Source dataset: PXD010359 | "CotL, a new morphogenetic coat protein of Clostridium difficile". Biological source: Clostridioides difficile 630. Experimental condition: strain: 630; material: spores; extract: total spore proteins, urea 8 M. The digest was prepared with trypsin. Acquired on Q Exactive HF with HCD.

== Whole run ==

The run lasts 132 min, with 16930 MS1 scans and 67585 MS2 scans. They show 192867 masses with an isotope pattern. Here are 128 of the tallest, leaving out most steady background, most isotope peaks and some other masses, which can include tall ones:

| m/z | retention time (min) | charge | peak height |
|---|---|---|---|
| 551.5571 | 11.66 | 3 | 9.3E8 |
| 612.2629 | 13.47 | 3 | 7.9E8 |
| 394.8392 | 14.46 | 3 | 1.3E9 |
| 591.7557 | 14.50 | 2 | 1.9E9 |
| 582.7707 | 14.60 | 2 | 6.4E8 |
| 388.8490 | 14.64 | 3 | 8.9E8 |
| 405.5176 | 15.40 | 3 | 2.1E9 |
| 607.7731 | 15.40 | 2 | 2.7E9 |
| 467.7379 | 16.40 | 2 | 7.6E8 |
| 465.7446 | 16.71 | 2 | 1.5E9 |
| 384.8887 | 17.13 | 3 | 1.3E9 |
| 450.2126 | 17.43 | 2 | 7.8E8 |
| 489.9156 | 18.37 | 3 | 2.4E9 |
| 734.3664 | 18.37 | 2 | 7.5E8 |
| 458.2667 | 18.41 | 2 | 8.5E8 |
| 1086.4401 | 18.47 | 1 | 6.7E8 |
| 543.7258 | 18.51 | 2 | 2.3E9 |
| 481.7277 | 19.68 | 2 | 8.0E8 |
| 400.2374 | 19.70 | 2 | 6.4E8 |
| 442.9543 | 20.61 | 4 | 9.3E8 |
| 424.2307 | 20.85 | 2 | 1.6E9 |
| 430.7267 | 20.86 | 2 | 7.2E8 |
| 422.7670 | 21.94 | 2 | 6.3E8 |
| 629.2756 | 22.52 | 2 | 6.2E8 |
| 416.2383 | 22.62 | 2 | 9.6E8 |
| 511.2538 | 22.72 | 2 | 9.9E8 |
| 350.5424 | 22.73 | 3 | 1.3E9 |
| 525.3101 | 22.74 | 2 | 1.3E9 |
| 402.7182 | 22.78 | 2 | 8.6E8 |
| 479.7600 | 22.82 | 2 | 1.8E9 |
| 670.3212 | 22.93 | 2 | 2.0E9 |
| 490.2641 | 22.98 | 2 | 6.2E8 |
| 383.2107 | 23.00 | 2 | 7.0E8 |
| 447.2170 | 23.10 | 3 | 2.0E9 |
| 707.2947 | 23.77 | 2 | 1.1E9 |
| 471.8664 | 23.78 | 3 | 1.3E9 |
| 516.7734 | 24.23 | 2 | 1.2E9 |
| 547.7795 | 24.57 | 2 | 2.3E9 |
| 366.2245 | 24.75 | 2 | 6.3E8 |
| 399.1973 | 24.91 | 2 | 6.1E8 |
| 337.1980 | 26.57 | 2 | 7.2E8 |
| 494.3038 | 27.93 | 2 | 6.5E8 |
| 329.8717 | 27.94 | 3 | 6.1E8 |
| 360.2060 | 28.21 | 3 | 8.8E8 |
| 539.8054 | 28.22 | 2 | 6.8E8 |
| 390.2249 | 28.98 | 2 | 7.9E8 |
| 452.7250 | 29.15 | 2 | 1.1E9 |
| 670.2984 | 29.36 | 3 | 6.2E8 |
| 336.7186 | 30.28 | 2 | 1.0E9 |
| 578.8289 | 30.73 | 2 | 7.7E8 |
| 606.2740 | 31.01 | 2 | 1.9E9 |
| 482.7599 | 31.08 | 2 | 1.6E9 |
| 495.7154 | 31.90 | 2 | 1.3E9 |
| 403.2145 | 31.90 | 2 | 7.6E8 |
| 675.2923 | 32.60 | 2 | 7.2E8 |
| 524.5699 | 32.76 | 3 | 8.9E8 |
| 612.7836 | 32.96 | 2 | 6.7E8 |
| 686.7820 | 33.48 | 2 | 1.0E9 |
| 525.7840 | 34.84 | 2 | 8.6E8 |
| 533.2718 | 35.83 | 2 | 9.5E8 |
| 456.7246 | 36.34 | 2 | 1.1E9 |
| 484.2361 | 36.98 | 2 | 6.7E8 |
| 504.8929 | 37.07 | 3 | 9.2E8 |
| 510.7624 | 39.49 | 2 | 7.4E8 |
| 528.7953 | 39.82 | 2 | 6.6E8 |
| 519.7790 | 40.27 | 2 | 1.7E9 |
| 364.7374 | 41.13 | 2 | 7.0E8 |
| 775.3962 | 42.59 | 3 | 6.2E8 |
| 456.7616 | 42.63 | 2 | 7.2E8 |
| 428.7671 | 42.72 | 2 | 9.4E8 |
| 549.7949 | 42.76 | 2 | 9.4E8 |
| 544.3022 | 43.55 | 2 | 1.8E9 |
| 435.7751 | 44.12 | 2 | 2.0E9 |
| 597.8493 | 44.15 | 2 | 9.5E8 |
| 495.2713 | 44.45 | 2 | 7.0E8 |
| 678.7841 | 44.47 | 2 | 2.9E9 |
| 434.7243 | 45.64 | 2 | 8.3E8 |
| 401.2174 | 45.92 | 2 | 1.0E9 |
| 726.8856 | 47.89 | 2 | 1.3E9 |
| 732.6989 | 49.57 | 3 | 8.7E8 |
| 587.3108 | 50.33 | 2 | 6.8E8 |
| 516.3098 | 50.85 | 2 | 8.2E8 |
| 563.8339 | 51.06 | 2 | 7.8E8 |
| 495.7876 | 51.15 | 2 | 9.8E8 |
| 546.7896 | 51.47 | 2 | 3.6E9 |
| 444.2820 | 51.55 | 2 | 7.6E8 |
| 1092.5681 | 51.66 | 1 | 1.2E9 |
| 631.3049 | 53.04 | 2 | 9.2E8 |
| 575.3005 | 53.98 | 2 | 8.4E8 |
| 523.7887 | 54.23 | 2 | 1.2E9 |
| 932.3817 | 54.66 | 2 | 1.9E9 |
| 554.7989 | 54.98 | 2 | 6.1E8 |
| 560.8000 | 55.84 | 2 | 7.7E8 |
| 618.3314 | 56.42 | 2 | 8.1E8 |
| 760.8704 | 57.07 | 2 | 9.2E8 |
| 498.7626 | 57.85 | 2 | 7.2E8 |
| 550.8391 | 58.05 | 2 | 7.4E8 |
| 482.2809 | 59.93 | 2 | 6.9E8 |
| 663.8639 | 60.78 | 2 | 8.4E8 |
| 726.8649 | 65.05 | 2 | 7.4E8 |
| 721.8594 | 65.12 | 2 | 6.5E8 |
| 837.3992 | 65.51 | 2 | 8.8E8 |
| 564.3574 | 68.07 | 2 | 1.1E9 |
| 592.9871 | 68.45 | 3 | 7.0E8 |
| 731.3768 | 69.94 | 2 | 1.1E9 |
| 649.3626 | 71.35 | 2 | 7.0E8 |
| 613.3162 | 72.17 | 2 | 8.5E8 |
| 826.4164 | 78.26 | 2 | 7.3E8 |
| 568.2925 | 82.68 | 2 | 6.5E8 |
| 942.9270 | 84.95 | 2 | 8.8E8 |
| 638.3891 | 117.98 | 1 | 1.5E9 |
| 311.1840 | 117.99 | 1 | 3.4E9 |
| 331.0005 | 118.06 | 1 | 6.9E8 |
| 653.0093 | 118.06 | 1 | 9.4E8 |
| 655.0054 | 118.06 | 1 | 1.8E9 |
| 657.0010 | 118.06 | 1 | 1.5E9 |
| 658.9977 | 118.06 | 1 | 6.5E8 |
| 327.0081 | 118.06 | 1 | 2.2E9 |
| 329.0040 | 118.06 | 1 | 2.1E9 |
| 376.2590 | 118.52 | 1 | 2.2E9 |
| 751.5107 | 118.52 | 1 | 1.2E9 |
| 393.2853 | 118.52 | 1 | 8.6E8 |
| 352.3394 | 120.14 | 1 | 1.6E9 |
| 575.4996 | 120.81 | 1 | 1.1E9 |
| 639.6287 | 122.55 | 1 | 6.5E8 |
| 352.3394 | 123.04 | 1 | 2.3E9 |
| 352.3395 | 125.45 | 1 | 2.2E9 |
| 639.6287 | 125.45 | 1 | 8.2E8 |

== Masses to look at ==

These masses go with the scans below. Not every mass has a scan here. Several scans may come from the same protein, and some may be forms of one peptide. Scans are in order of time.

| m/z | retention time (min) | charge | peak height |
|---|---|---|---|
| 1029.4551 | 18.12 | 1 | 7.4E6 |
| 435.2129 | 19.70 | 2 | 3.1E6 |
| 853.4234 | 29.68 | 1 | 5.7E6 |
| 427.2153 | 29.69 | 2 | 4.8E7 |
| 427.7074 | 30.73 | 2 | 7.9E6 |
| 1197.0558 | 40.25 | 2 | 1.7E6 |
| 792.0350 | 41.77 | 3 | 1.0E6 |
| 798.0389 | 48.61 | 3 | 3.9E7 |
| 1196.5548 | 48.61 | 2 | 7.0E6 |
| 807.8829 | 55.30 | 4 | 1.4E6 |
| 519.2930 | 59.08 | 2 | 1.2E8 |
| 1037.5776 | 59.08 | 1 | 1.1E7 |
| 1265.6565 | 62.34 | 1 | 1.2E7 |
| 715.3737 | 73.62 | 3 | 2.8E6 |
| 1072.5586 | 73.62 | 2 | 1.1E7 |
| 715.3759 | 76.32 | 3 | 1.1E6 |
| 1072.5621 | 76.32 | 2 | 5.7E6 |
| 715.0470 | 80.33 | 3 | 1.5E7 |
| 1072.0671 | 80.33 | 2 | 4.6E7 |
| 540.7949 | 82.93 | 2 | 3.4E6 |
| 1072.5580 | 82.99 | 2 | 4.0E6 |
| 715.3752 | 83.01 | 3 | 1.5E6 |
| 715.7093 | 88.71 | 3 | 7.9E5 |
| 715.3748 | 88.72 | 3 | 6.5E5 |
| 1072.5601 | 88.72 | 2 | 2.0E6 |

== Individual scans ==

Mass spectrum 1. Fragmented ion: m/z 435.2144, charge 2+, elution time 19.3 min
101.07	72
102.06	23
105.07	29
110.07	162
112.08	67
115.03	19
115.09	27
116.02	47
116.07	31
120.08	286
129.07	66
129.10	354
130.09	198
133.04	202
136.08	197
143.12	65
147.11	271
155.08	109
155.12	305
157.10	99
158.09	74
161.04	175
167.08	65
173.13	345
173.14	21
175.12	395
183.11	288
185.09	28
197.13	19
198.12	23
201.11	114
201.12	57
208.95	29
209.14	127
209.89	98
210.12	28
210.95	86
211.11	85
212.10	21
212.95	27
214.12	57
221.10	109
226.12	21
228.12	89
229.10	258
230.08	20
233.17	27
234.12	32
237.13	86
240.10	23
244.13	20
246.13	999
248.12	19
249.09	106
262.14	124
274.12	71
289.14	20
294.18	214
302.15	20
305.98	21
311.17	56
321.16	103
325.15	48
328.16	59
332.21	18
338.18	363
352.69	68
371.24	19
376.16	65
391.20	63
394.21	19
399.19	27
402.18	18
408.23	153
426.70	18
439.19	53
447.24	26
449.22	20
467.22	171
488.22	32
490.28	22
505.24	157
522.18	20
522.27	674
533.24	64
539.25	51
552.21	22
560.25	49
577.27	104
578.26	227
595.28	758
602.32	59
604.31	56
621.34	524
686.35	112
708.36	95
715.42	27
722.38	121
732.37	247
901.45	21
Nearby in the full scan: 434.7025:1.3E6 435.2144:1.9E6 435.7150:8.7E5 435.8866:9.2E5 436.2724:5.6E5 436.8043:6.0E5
Peak assignments: 147.11 is y1; 294.18 is y2; 408.23 is y3; 522.27 is y4; 621.34 is y5; 311.17 is y5++; 722.38 is y6; 249.09 is b2; 129.10 is y1-H2O; 130.09 is y1-NH3; 391.20 is y3-NH3; 505.24 is y4-NH3; 604.31 is y5-NH3; 352.69 is y6-H2O++; 185.09 is b2-CH4SO; 221.10 is a2; 426.70 is parent-NH3++; 328.16 is int. VNN; 376.16 is int. NNF; 120.08 is F immonium
Proposed peptide: M(ox)TVNNFK [0.99]

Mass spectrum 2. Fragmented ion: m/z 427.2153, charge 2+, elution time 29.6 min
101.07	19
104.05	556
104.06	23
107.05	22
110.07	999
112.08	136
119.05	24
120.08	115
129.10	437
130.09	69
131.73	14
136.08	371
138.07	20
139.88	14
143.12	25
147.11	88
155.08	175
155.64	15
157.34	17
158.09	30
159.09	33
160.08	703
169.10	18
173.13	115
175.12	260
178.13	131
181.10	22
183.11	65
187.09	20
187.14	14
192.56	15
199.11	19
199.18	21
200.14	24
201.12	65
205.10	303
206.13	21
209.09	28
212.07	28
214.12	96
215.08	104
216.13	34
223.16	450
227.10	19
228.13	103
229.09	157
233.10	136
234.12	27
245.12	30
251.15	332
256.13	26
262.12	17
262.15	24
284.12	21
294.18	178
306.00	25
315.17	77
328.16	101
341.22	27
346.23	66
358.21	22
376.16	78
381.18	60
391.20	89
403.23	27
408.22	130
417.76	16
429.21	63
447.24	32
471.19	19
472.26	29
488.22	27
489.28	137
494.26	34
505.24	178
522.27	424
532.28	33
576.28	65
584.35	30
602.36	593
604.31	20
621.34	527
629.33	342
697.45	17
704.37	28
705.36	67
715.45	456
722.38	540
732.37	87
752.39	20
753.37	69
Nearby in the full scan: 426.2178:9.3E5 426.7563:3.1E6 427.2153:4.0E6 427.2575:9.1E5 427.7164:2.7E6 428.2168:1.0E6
Compared with scan 1, the neutral mass is about 16.00 Da lighter. The peaks in common include scan 1's y1, y2, y3, y4, y5 and y6. Moved by the same mass: that scan's b2 to 233.10.
Peak assignments: 147.11 is y1; 294.18 is y2; 408.22 is y3; 522.27 is y4; 621.34 is y5; 722.38 is y6; 233.10 is b2; 129.10 is y1-H2O; 130.09 is y1-NH3; 391.20 is y3-NH3; 505.24 is y4-NH3; 604.31 is y5-NH3; 704.37 is y6-H2O; 215.08 is b2-H2O; 205.10 is a2; 315.17 is int. TVN; 328.16 is int. VNN; 376.16 is int. NNF; 429.21 is int. TVNN; 104.05 is M immonium; 120.08 is F immonium
Proposed peptide: MTVNNFK [0.99]

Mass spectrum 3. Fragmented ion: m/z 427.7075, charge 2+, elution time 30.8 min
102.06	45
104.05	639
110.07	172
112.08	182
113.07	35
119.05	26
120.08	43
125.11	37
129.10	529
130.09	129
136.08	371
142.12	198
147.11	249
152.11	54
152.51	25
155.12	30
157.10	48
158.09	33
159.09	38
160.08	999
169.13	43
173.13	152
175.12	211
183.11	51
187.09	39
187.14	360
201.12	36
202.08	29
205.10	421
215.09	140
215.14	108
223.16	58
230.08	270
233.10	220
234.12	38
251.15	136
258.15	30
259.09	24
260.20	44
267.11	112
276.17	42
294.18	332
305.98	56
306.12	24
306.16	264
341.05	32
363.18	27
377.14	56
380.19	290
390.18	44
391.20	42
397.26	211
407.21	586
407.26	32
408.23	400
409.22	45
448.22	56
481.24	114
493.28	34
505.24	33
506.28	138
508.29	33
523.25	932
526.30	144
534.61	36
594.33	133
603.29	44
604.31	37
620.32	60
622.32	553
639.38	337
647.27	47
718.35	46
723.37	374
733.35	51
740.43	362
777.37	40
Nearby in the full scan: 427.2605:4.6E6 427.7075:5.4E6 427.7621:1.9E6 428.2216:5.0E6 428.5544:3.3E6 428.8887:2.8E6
Relative to scan 2, the neutral mass is about 0.98 Da heavier. The peaks in common include scan 2's b2, y1, y2 and y3. Shifted by that mass: scan 2's y4 to 523.25, y5 to 622.32, y6 to 723.37.
Peak assignments: 147.11 is y1; 294.18 is y2; 408.23 is y3; 523.25 is y4; 622.32 is y5; 723.37 is y6; 233.10 is b2; 129.10 is y1-H2O; 130.09 is y1-NH3; 276.17 is y2-H2O; 391.20 is y3-NH3; 215.09 is b2-H2O; 205.10 is a2; 377.14 is int. N(deam)NF; 104.05 is M immonium; 120.08 is F immonium
Proposed peptide: MTVN(deam)NFK [0.98]

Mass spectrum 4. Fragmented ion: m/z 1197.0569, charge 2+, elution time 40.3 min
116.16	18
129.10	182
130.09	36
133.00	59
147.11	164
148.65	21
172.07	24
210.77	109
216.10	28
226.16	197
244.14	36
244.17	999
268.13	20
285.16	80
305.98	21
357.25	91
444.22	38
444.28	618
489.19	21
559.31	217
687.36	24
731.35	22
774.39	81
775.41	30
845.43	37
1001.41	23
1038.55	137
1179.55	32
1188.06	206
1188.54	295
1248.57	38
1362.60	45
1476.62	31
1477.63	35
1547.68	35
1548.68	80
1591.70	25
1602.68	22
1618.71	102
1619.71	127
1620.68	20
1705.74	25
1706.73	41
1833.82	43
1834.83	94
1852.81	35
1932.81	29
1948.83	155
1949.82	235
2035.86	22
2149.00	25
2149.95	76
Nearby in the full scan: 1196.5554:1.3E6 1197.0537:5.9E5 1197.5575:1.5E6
Peak assignments: 147.11 is y1; 244.17 is y2; 357.25 is y3; 444.28 is y4; 559.31 is y5; 687.36 is y6; 774.39 is y7; 845.43 is y8; 172.07 is b2; 285.16 is b3; 1248.57 is b10; 1362.60 is b11; 1476.62 is b12; 1547.68 is b13; 1618.71 is b14; 1705.74 is b15; 1833.82 is b16; 1948.83 is b17; 2035.86 is b18; 129.10 is y1-H2O; 130.09 is y1-NH3; 226.16 is y2-H2O; 268.13 is b3-NH3; 216.10 is int. SQ; 1477.63 is b12 isotope; 1548.68 is b13 isotope; 1619.71 is b14 isotope; 1706.73 is b15 isotope; 1834.83 is b16 isotope; 1949.82 is b17 isotope
Proposed peptide: NGLQEEEREYNNAASQN(deam)SLPK selected as M+1 [0.90]

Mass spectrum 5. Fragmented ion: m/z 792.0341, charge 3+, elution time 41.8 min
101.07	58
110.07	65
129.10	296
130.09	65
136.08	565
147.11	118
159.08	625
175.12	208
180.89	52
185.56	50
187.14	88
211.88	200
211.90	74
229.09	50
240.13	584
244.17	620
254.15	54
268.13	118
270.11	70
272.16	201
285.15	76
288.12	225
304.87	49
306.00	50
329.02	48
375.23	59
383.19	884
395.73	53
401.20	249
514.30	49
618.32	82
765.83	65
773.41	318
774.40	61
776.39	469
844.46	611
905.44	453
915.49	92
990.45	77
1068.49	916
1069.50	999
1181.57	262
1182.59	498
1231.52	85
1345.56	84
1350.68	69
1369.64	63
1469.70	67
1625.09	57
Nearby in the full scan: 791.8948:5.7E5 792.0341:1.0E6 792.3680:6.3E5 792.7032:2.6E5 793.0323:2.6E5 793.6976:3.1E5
Peak assignments: 147.11 is y1; 244.17 is y2; 773.41 is y7; 844.46 is y8; 915.49 is y9; 285.15 is b3; 1345.56 is b11; 765.83 is b13++; 129.10 is y1-H2O; 130.09 is y1-NH3; 268.13 is b3-NH3; 1231.52 is b10-NH3; 101.07 is Q immonium; 136.08 is Y immonium
Proposed peptide: NGLQEEEREYN(-nh3)NAASQNSLPK [0.15]; else N(-nh3)GLQEEEREYNNAASQNSLPK [0.10]; else NGLQEEEREYNN(-nh3)AASQNSLPK [0.05]; else another sequence or form [0.70]
Same sequence; the site is what is uncertain.

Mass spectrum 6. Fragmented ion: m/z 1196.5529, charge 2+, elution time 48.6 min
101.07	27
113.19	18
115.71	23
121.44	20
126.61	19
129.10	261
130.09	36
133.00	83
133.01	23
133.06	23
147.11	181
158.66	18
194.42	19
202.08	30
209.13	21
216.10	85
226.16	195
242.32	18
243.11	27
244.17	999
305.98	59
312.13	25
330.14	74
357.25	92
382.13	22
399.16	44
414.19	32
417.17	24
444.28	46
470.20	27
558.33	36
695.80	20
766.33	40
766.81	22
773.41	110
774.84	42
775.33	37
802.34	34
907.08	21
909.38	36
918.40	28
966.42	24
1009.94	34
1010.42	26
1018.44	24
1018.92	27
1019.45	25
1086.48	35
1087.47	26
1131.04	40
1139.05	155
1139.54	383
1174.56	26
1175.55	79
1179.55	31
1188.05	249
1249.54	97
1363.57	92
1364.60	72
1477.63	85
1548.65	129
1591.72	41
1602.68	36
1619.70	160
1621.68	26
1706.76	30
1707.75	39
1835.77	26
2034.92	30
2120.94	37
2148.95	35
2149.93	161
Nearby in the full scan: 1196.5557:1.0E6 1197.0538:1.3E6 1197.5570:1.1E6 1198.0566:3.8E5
Peak assignments: 147.11 is y1; 244.17 is y2; 357.25 is y3; 444.28 is y4; 558.33 is y5; 773.41 is y7; 1139.05 is y20++; 414.19 is b4; 1086.48 is b9; 1249.54 is b10; 1363.57 is b11; 1477.63 is b12; 1548.65 is b13; 774.84 is b13++; 1619.70 is b14; 1706.76 is b15; 1018.44 is b18++; 2148.95 is b19; 129.10 is y1-H2O; 130.09 is y1-NH3; 226.16 is y2-H2O; 766.33 is b13-NH3++; 1602.68 is b14-NH3; 909.38 is b16-NH3++; 966.42 is b17-NH3++; 2120.94 is a19; 1188.05 is parent-NH3++; 202.08 is int. NS; 216.10 is int. SQ; 243.11 is int. QN; 312.13 is int. SQN-H2O; 330.14 is int. SQN; 417.17 is int. SQNS; 101.07 is Q immonium; 1707.75 is b15 isotope
Proposed peptide: N(deam)GLQEEEREYNNAASQNSLPK [0.95]

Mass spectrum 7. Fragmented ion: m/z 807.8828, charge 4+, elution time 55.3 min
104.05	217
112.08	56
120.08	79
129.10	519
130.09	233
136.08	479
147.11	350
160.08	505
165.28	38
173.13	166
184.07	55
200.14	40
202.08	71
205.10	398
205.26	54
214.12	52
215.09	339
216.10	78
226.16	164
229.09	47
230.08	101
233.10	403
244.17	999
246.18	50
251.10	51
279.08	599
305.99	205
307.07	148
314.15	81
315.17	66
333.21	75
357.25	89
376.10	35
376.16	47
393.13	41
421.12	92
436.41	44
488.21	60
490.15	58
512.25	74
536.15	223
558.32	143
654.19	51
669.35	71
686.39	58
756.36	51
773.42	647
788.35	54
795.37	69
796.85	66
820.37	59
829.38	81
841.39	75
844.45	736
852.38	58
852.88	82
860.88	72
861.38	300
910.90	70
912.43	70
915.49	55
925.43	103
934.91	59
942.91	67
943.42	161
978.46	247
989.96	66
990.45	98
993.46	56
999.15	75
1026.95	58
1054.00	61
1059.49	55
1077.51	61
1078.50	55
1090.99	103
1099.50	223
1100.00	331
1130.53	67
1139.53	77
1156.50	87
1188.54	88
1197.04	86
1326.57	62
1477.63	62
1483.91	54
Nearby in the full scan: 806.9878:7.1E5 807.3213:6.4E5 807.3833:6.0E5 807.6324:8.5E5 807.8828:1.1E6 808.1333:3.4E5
Peak assignments: 147.11 is y1; 244.17 is y2; 357.25 is y3; 558.32 is y5; 686.39 is y6; 773.42 is y7; 844.45 is y8; 915.49 is y9; 925.43 is y16++; 989.96 is y17++; 1054.00 is y18++; 233.10 is b2; 1099.50 is b18++; 1156.50 is b19++; 129.10 is y1-H2O; 130.09 is y1-NH3; 226.16 is y2-H2O; 669.35 is y6-NH3; 1130.53 is y20-NH3++; 215.09 is b2-H2O; 314.15 is b3-H2O; 990.45 is b9-NH3; 1090.99 is b18-NH3++; 1326.57 is b23-NH3++; 205.10 is a2; 184.07 is int. NS-H2O; 202.08 is int. NS; 214.12 is int. VN; 216.10 is int. SQ; 229.09 is int. NN; 315.17 is int. TVN; 376.16 is int. NNF; 104.05 is M immonium; 120.08 is F immonium; 136.08 is Y immonium; 1100.00 is b18++ isotope
Proposed peptide: MTVNNFKN(deam)GLQEEEREYNNAASQNSLPK selected as M+2 [0.55]; else MTVNN(deam)FKNGLQEEEREYNNAASQNSLPK selected as M+2 [0.15]; else MTVN(deam)NFKNGLQEEEREYNNAASQNSLPK selected as M+2 [0.15]; else another sequence or form [0.15]

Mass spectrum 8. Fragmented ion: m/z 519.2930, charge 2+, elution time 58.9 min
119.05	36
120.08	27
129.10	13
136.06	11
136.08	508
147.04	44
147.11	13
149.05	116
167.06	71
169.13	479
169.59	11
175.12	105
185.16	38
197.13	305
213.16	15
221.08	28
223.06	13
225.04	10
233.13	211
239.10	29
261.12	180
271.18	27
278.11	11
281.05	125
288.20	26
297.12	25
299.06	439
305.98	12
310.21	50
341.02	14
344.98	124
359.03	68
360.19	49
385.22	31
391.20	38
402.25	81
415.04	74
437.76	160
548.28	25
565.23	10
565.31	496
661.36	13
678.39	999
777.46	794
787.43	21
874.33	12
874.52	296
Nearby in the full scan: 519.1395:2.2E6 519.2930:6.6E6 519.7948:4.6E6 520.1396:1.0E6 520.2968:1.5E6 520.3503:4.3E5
Peak assignments: 175.12 is y1; 288.20 is y2; 402.25 is y3; 565.31 is y4; 678.39 is y5; 777.46 is y6; 874.52 is y7; 437.76 is y7++; 261.12 is b2; 360.19 is b3; 271.18 is y2-NH3; 385.22 is y3-NH3; 548.28 is y4-NH3; 661.36 is y5-NH3; 233.13 is a2; 169.13 is int. PV-CO; 185.16 is int. VI-CO; 197.13 is int. PV; 213.16 is int. VI; 278.11 is int. YN; 310.21 is int. PVI; 391.20 is int. IYN; 136.08 is Y immonium
Proposed peptide: YPVIYNIR [0.99]

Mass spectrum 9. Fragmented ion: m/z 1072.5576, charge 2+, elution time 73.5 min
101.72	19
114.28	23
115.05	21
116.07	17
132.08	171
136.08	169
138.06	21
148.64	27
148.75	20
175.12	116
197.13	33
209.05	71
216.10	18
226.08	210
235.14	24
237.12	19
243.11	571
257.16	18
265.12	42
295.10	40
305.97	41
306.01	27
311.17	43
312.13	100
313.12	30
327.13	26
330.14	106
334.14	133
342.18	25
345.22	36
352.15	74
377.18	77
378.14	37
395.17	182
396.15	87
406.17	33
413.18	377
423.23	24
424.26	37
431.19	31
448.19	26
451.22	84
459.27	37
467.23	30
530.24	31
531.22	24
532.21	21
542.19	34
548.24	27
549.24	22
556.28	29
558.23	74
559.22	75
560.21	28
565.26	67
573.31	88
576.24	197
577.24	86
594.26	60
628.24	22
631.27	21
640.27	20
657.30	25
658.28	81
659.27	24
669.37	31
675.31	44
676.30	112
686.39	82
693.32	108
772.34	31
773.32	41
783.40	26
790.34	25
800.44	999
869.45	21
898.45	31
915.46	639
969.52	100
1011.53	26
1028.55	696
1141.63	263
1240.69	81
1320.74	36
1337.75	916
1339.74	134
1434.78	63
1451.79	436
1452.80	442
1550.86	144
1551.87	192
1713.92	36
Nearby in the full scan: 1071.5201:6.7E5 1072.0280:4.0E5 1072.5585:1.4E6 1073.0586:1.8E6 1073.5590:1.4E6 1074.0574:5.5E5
Peak assignments: 175.12 is y1; 345.22 is y3; 459.27 is y4; 573.31 is y5; 686.39 is y6; 800.44 is y7; 915.46 is y8; 1028.55 is y9; 1141.63 is y10; 1240.69 is y11; 1337.75 is y12; 669.37 is y12++; 1451.79 is y13; 1550.86 is y14; 1713.92 is y15; 243.11 is b2; 330.14 is b3; 431.19 is b4; 594.26 is b5; 693.32 is b6; 257.16 is y2-NH3; 556.28 is y5-NH3; 898.45 is y8-NH3; 1320.74 is y12-NH3; 226.08 is b2-NH3; 312.13 is b3-H2O; 313.12 is b3-NH3; 413.18 is b4-H2O; 576.24 is b5-H2O; 675.31 is b6-H2O; 676.30 is b6-NH3; 790.34 is b7-NH3; 197.13 is int. PV; 216.10 is int. QS; 237.12 is int. TY-CO; 265.12 is int. TY; 311.17 is int. VNP; 334.14 is int. STY-H2O; 342.18 is int. NIN; 352.15 is int. STY; 377.18 is int. YVN; 424.26 is int. NPVI; 451.22 is int. STYV; 136.08 is Y immonium; 1452.80 is y13 isotope; 1551.87 is y14 isotope
Proposed peptide: NQSTYVNPVILN(deam)NINNAVR [0.98]

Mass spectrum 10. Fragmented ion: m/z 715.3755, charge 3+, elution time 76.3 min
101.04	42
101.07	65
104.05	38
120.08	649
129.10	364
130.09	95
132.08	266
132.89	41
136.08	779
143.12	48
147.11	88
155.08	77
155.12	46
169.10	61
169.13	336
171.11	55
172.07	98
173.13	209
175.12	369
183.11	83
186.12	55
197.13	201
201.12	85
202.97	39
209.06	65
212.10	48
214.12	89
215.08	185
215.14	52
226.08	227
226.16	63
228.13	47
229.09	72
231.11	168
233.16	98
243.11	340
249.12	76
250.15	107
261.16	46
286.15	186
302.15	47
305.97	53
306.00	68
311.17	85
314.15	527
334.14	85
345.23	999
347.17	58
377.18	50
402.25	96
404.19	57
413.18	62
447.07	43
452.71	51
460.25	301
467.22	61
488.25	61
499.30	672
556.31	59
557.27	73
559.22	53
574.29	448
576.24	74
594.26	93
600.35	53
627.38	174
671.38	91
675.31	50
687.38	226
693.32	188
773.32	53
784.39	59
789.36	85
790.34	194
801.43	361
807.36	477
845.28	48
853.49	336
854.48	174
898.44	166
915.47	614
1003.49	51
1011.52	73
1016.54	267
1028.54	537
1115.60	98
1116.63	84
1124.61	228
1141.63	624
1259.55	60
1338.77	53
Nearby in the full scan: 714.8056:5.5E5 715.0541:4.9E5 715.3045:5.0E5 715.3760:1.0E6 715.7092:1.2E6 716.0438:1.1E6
Same neutral mass as scan 9, in a different charge state, but 3 min later. A modification may sit on another residue here, which would move the fragments between the two sites. The peaks in common include that scan's b2, b5, b6, y1, y3, y8, y9 and y10.
Peak assignments: 175.12 is y1; 345.23 is y3; 460.25 is y4; 574.29 is y5; 687.38 is y6; 801.43 is y7; 915.47 is y8; 1028.54 is y9; 1141.63 is y10; 243.11 is b2; 594.26 is b5; 693.32 is b6; 807.36 is b7; 1003.49 is b9; 557.27 is y5-NH3; 784.39 is y7-NH3; 898.44 is y8-NH3; 1011.52 is y9-NH3; 1124.61 is y10-NH3; 226.08 is b2-NH3; 413.18 is b4-H2O; 576.24 is b5-H2O; 675.31 is b6-H2O; 789.36 is b7-H2O; 790.34 is b7-NH3; 302.15 is a3; 143.12 is int. AV-CO; 169.13 is int. PV-CO; 171.11 is int. AV; 186.12 is int. VN-CO; 197.13 is int. PV; 214.12 is int. VN; 228.13 is int. LN; 229.09 is int. NN; 311.17 is int. VNP; 377.18 is int. YVN; 101.07 is Q immonium; 136.08 is Y immonium
Proposed peptide: NQSTYVNPVILNNINN(deam)AVR [0.98]

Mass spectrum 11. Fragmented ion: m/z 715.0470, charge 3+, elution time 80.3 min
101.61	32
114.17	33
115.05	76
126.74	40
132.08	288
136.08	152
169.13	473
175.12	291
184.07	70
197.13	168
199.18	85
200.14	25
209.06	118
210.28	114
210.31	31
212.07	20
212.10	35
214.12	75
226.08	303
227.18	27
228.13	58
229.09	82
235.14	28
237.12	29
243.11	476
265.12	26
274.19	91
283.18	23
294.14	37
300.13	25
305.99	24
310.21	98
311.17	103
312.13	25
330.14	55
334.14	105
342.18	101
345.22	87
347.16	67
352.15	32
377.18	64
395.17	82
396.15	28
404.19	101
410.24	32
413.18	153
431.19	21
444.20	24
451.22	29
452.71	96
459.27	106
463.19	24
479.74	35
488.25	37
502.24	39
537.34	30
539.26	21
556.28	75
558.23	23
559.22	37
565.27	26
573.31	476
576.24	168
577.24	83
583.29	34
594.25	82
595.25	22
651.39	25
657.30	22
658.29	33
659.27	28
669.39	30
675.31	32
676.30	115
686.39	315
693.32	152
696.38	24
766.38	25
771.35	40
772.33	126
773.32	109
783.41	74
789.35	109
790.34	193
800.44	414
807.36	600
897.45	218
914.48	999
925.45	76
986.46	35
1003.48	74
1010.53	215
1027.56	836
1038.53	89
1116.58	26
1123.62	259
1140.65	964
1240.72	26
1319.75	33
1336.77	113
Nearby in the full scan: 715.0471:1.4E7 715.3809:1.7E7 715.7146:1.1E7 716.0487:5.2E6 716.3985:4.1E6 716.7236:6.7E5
Relative to scan 9, the neutral mass is about 0.98 Da lighter. Shared peaks include scan 9's b5, b6, y1, y3, y4, y5, y6 and y7. Moved by the same mass: scan 9's y8 to 914.48, y9 to 1027.56, y10 to 1140.65, y12 to 1336.77.
Peak assignments: 175.12 is y1; 274.19 is y2; 345.22 is y3; 459.27 is y4; 573.31 is y5; 686.39 is y6; 800.44 is y7; 914.48 is y8; 1027.56 is y9; 1140.65 is y10; 1336.77 is y12; 243.11 is b2; 330.14 is b3; 431.19 is b4; 594.25 is b5; 693.32 is b6; 807.36 is b7; 1003.48 is b9; 1116.58 is b10; 556.28 is y5-NH3; 783.41 is y7-NH3; 897.45 is y8-NH3; 1010.53 is y9-NH3; 1123.62 is y10-NH3; 1319.75 is y12-NH3; 226.08 is b2-NH3; 312.13 is b3-H2O; 413.18 is b4-H2O; 576.24 is b5-H2O; 675.31 is b6-H2O; 676.30 is b6-NH3; 789.35 is b7-H2O; 790.34 is b7-NH3; 986.46 is b9-NH3; 169.13 is int. PV-CO; 197.13 is int. PV; 199.18 is int. IL-CO; 200.14 is int. LN-CO; 212.10 is int. NP; 214.12 is int. VN; 227.18 is int. IL; 228.13 is int. LN; 229.09 is int. NN; 237.12 is int. TY-CO; 265.12 is int. TY; 300.13 is int. NNA; 310.21 is int. PVI; 311.17 is int. VNP; 334.14 is int. STY-H2O; 342.18 is int. LNN; 352.15 is int. STY; 377.18 is int. YVN; 410.24 is int. VNPV; 451.22 is int. STYV; 537.34 is int. PVILN; 651.39 is int. PVILNN; 136.08 is Y immonium
Proposed peptide: NQSTYVNPVILNNINNAVR [0.99]

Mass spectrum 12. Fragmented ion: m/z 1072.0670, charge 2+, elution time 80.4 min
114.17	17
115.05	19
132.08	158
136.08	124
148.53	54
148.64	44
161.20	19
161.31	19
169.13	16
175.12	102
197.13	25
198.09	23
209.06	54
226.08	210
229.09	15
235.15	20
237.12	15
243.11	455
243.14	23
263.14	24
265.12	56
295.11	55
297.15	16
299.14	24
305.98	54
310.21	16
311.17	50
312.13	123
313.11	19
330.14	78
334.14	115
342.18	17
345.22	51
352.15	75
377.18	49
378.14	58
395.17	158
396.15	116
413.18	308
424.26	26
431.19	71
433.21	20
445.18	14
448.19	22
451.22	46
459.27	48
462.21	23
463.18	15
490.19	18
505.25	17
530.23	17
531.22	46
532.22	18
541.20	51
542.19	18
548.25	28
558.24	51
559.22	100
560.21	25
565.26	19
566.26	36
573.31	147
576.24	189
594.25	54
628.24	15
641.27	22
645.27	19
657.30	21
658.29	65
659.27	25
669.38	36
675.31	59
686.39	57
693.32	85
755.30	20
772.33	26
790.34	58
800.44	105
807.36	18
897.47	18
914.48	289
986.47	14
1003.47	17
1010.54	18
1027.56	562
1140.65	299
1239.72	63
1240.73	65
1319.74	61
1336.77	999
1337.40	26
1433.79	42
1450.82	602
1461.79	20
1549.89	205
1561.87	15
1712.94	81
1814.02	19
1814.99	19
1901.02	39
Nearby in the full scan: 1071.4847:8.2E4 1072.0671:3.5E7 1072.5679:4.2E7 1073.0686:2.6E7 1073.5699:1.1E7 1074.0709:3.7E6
Same neutral mass as scan 11, in a different charge state and at about the same time. Shared peaks include scan 11's y4, y5, y6, y7, y8, y9, y10 and y12.
Peak assignments: 175.12 is y1; 345.22 is y3; 459.27 is y4; 573.31 is y5; 686.39 is y6; 800.44 is y7; 914.48 is y8; 1027.56 is y9; 1140.65 is y10; 1239.72 is y11; 1336.77 is y12; 1450.82 is y13; 1549.89 is y14; 1712.94 is y15; 1814.02 is y16; 1901.02 is y17; 243.11 is b2; 330.14 is b3; 431.19 is b4; 594.25 is b5; 693.32 is b6; 807.36 is b7; 897.47 is y8-NH3; 1010.54 is y9-NH3; 1319.74 is y12-NH3; 1433.79 is y13-NH3; 226.08 is b2-NH3; 312.13 is b3-H2O; 313.11 is b3-NH3; 413.18 is b4-H2O; 576.24 is b5-H2O; 675.31 is b6-H2O; 790.34 is b7-NH3; 986.47 is b9-NH3; 566.26 is a5; 169.13 is int. PV-CO; 197.13 is int. PV; 229.09 is int. NN; 235.15 is int. YV-CO; 237.12 is int. TY-CO; 263.14 is int. YV; 265.12 is int. TY; 310.21 is int. PVI; 311.17 is int. VNP; 334.14 is int. STY-H2O; 342.18 is int. LNN; 352.15 is int. STY; 377.18 is int. YVN; 424.26 is int. NPVI; 451.22 is int. STYV; 136.08 is Y immonium; 1240.73 is y11 isotope
Proposed peptide: NQSTYVNPVILNNINNAVR [0.99]

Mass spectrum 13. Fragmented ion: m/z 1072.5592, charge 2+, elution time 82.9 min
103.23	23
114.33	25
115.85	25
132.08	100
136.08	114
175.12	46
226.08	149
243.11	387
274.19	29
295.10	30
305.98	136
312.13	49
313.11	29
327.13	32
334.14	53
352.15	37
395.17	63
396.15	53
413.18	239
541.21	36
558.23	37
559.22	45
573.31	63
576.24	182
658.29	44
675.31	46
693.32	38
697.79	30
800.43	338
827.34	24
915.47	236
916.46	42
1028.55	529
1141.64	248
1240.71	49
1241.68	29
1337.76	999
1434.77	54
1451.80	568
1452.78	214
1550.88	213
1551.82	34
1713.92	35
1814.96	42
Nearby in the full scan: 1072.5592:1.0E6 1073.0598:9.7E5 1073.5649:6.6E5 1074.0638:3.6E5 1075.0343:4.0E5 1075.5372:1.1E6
The same neutral mass as scan 10, at another charge, but 7 min later. A modification may sit on another residue here, which would move the fragments between the two sites. The peaks in common include that scan's b2, b6, y1, y8, y9 and y10.
Peak assignments: 175.12 is y1; 274.19 is y2; 573.31 is y5; 800.43 is y7; 915.47 is y8; 1028.55 is y9; 1141.64 is y10; 1240.71 is y11; 1337.76 is y12; 1451.80 is y13; 1550.88 is y14; 1713.92 is y15; 1814.96 is y16; 243.11 is b2; 693.32 is b6; 1434.77 is y13-NH3; 226.08 is b2-NH3; 312.13 is b3-H2O; 313.11 is b3-NH3; 413.18 is b4-H2O; 576.24 is b5-H2O; 675.31 is b6-H2O; 334.14 is int. STY-H2O; 352.15 is int. STY; 136.08 is Y immonium
Proposed peptide: NQSTYVNPVILN(deam)NINNAVR [0.98]

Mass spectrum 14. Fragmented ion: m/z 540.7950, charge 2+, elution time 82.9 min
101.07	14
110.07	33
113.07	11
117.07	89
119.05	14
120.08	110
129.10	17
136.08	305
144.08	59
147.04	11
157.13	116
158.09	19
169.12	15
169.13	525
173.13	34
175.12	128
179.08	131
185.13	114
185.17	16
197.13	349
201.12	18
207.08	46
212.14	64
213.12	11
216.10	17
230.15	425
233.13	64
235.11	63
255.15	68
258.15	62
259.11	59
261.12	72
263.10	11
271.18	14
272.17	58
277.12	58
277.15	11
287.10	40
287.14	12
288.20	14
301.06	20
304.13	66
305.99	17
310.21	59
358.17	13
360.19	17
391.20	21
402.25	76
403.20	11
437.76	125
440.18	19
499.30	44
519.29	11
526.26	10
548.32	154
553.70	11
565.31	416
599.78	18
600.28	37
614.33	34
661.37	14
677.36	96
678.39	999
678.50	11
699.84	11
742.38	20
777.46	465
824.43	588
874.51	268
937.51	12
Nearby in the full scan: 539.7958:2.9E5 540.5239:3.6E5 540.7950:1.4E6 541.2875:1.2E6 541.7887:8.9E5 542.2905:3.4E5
Against scan 8, this peptide measures about 43.00 Da heavier. Recurring here: scan 8's y1, y2, y3, y4, y5, y6, y7 and y7++. Moved by the same mass: scan 8's b2 to 304.13, b3 to 403.20.
Peak assignments: 175.12 is y1; 288.20 is y2; 402.25 is y3; 565.31 is y4; 678.39 is y5; 777.46 is y6; 874.51 is y7; 437.76 is y7++; 207.08 is b1; 304.13 is b2; 403.20 is b3; 158.09 is y1-NH3; 271.18 is y2-NH3; 661.37 is y5-NH3; 179.08 is a1; 169.13 is int. PV-CO; 197.13 is int. PV; 310.21 is int. PVI; 391.20 is int. IYN; 136.08 is Y immonium
Proposed peptide: (carb)-YPVIYNIR [0.85]; else another sequence or form [0.15]

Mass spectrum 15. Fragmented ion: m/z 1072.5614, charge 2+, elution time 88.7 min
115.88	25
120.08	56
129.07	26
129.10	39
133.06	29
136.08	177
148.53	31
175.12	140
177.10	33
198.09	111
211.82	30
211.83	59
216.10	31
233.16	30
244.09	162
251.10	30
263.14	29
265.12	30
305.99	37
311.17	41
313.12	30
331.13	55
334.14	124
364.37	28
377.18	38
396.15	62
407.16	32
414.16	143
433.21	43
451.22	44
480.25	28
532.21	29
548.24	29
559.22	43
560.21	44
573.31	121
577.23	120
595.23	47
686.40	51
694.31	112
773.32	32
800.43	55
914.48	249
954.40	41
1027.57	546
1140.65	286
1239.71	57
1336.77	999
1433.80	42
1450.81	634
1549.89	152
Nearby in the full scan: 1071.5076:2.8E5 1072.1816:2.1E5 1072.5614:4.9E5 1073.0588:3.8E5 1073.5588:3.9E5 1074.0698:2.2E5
The same precursor as scan 13, but 6 min later. A modification may sit on another residue here, which would move the fragments between the two sites. Shared peaks include that scan's y1, y5 and y7.
Peak assignments: 175.12 is y1; 573.31 is y5; 686.40 is y6; 800.43 is y7; 914.48 is y8; 1027.57 is y9; 1140.65 is y10; 1239.71 is y11; 1336.77 is y12; 1450.81 is y13; 1549.89 is y14; 244.09 is b2; 331.13 is b3; 595.23 is b5; 694.31 is b6; 1433.80 is y13-NH3; 313.12 is b3-H2O; 414.16 is b4-H2O; 577.23 is b5-H2O; 216.10 is a2; 263.14 is int. YV; 265.12 is int. TY; 311.17 is int. VNP; 377.18 is int. YVN; 136.08 is Y immonium
Proposed peptide: N(deam)QSTYVNPVILNNINNAVR [0.85]; else NQ(deam)STYVNPVILNNINNAVR [0.10]
Same sequence; the site is what is uncertain.

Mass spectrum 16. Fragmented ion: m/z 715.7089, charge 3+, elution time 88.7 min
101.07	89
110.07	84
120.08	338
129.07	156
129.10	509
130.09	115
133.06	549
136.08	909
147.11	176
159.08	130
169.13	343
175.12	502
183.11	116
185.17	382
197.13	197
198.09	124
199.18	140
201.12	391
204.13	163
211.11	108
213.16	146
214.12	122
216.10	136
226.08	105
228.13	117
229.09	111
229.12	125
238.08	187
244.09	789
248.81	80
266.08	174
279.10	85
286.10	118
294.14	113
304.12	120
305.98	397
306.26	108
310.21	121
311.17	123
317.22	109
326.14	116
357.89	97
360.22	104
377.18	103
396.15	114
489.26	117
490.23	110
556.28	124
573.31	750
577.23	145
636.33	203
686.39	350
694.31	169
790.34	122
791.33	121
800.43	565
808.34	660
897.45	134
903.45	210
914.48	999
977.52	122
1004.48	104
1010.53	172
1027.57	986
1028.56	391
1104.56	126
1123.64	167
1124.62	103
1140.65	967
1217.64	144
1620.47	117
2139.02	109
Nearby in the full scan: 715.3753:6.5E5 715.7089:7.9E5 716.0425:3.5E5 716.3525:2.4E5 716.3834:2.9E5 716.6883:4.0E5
Peak assignments: 175.12 is y1; 573.31 is y5; 686.39 is y6; 800.43 is y7; 914.48 is y8; 1027.57 is y9; 1140.65 is y10; 244.09 is b2; 694.31 is b6; 808.34 is b7; 1004.48 is b9; 556.28 is y5-NH3; 897.45 is y8-NH3; 1010.53 is y9-NH3; 1123.64 is y10-NH3; 226.08 is b2-H2O; 577.23 is b5-H2O; 790.34 is b7-H2O; 791.33 is b7-NH3; 216.10 is a2; 169.13 is int. PV-CO; 185.17 is int. VI-CO; 197.13 is int. PV; 213.16 is int. VI; 214.12 is int. VN; 228.13 is int. LN; 229.09 is int. NN; 310.21 is int. PVI; 311.17 is int. VNP; 377.18 is int. YVN; 101.07 is Q immonium; 136.08 is Y immonium
Proposed peptide: N(deam)QSTYVNPVILNNINNAVR selected as M+1 [0.80]; else NQ(deam)STYVNPVILNNINNAVR selected as M+1 [0.10]

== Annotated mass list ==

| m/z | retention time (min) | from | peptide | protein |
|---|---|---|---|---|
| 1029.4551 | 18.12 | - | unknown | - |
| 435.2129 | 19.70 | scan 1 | M(ox)TVNNFK | DUF3298 domain-containing protein (Q181I4) |
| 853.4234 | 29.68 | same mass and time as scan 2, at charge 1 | MTVNNFK | DUF3298 domain-containing protein (Q181I4) |
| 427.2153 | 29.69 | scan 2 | MTVNNFK | DUF3298 domain-containing protein (Q181I4) |
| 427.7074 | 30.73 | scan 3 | MTVN(deam)NFK | DUF3298 domain-containing protein (Q181I4) |
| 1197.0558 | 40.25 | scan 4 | NGLQEEEREYNNAASQN(deam)SLPK selected as M+1 | DUF3298 domain-containing protein (Q181I4) |
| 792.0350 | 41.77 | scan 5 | NGLQEEEREYN(-nh3)NAASQNSLPK (only a guess) | DUF3298 domain-containing protein (Q181I4), if the peptide is right |
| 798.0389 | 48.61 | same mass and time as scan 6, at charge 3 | N(deam)GLQEEEREYNNAASQNSLPK | DUF3298 domain-containing protein (Q181I4) |
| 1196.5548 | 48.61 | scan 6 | N(deam)GLQEEEREYNNAASQNSLPK | DUF3298 domain-containing protein (Q181I4) |
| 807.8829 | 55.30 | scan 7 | MTVNNFKN(deam)GLQEEEREYNNAASQNSLPK selected as M+2 (uncertain) | DUF3298 domain-containing protein (Q181I4) |
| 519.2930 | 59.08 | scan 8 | YPVIYNIR | DUF3298 domain-containing protein (Q181I4) |
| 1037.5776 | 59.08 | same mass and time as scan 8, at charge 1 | YPVIYNIR | DUF3298 domain-containing protein (Q181I4) |
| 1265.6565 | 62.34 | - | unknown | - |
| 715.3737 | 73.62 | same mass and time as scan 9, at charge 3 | NQSTYVNPVILN(deam)NINNAVR | DUF3298 domain-containing protein (Q181I4) |
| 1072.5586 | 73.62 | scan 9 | NQSTYVNPVILN(deam)NINNAVR | DUF3298 domain-containing protein (Q181I4) |
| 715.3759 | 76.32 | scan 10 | NQSTYVNPVILNNINN(deam)AVR | DUF3298 domain-containing protein (Q181I4) |
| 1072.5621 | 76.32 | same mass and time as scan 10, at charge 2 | NQSTYVNPVILNNINN(deam)AVR | DUF3298 domain-containing protein (Q181I4) |
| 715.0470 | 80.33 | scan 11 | NQSTYVNPVILNNINNAVR | DUF3298 domain-containing protein (Q181I4) |
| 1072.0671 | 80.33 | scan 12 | NQSTYVNPVILNNINNAVR | DUF3298 domain-containing protein (Q181I4) |
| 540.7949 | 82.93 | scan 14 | (carb)-YPVIYNIR | DUF3298 domain-containing protein (Q181I4) |
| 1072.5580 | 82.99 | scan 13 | NQSTYVNPVILN(deam)NINNAVR | DUF3298 domain-containing protein (Q181I4) |
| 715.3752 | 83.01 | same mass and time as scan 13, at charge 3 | NQSTYVNPVILN(deam)NINNAVR | DUF3298 domain-containing protein (Q181I4) |
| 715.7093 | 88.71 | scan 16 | N(deam)QSTYVNPVILNNINNAVR selected as M+1 (uncertain) | DUF3298 domain-containing protein (Q181I4) |
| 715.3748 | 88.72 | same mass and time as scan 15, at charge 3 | N(deam)QSTYVNPVILNNINNAVR (site uncertain) | DUF3298 domain-containing protein (Q181I4) |
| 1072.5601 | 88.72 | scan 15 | N(deam)QSTYVNPVILNNINNAVR (site uncertain) | DUF3298 domain-containing protein (Q181I4) |

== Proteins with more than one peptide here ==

- Scans 1, 2, 3, 4, 6, 7, 8, 9, 10, 11, 12, 13, 14, 15 and 16: 5 peptides of DUF3298 domain-containing protein (CD630_35800, Q181I4). These scans cover residues 35-89 of its 247 residues. Scan 5 may belong here too.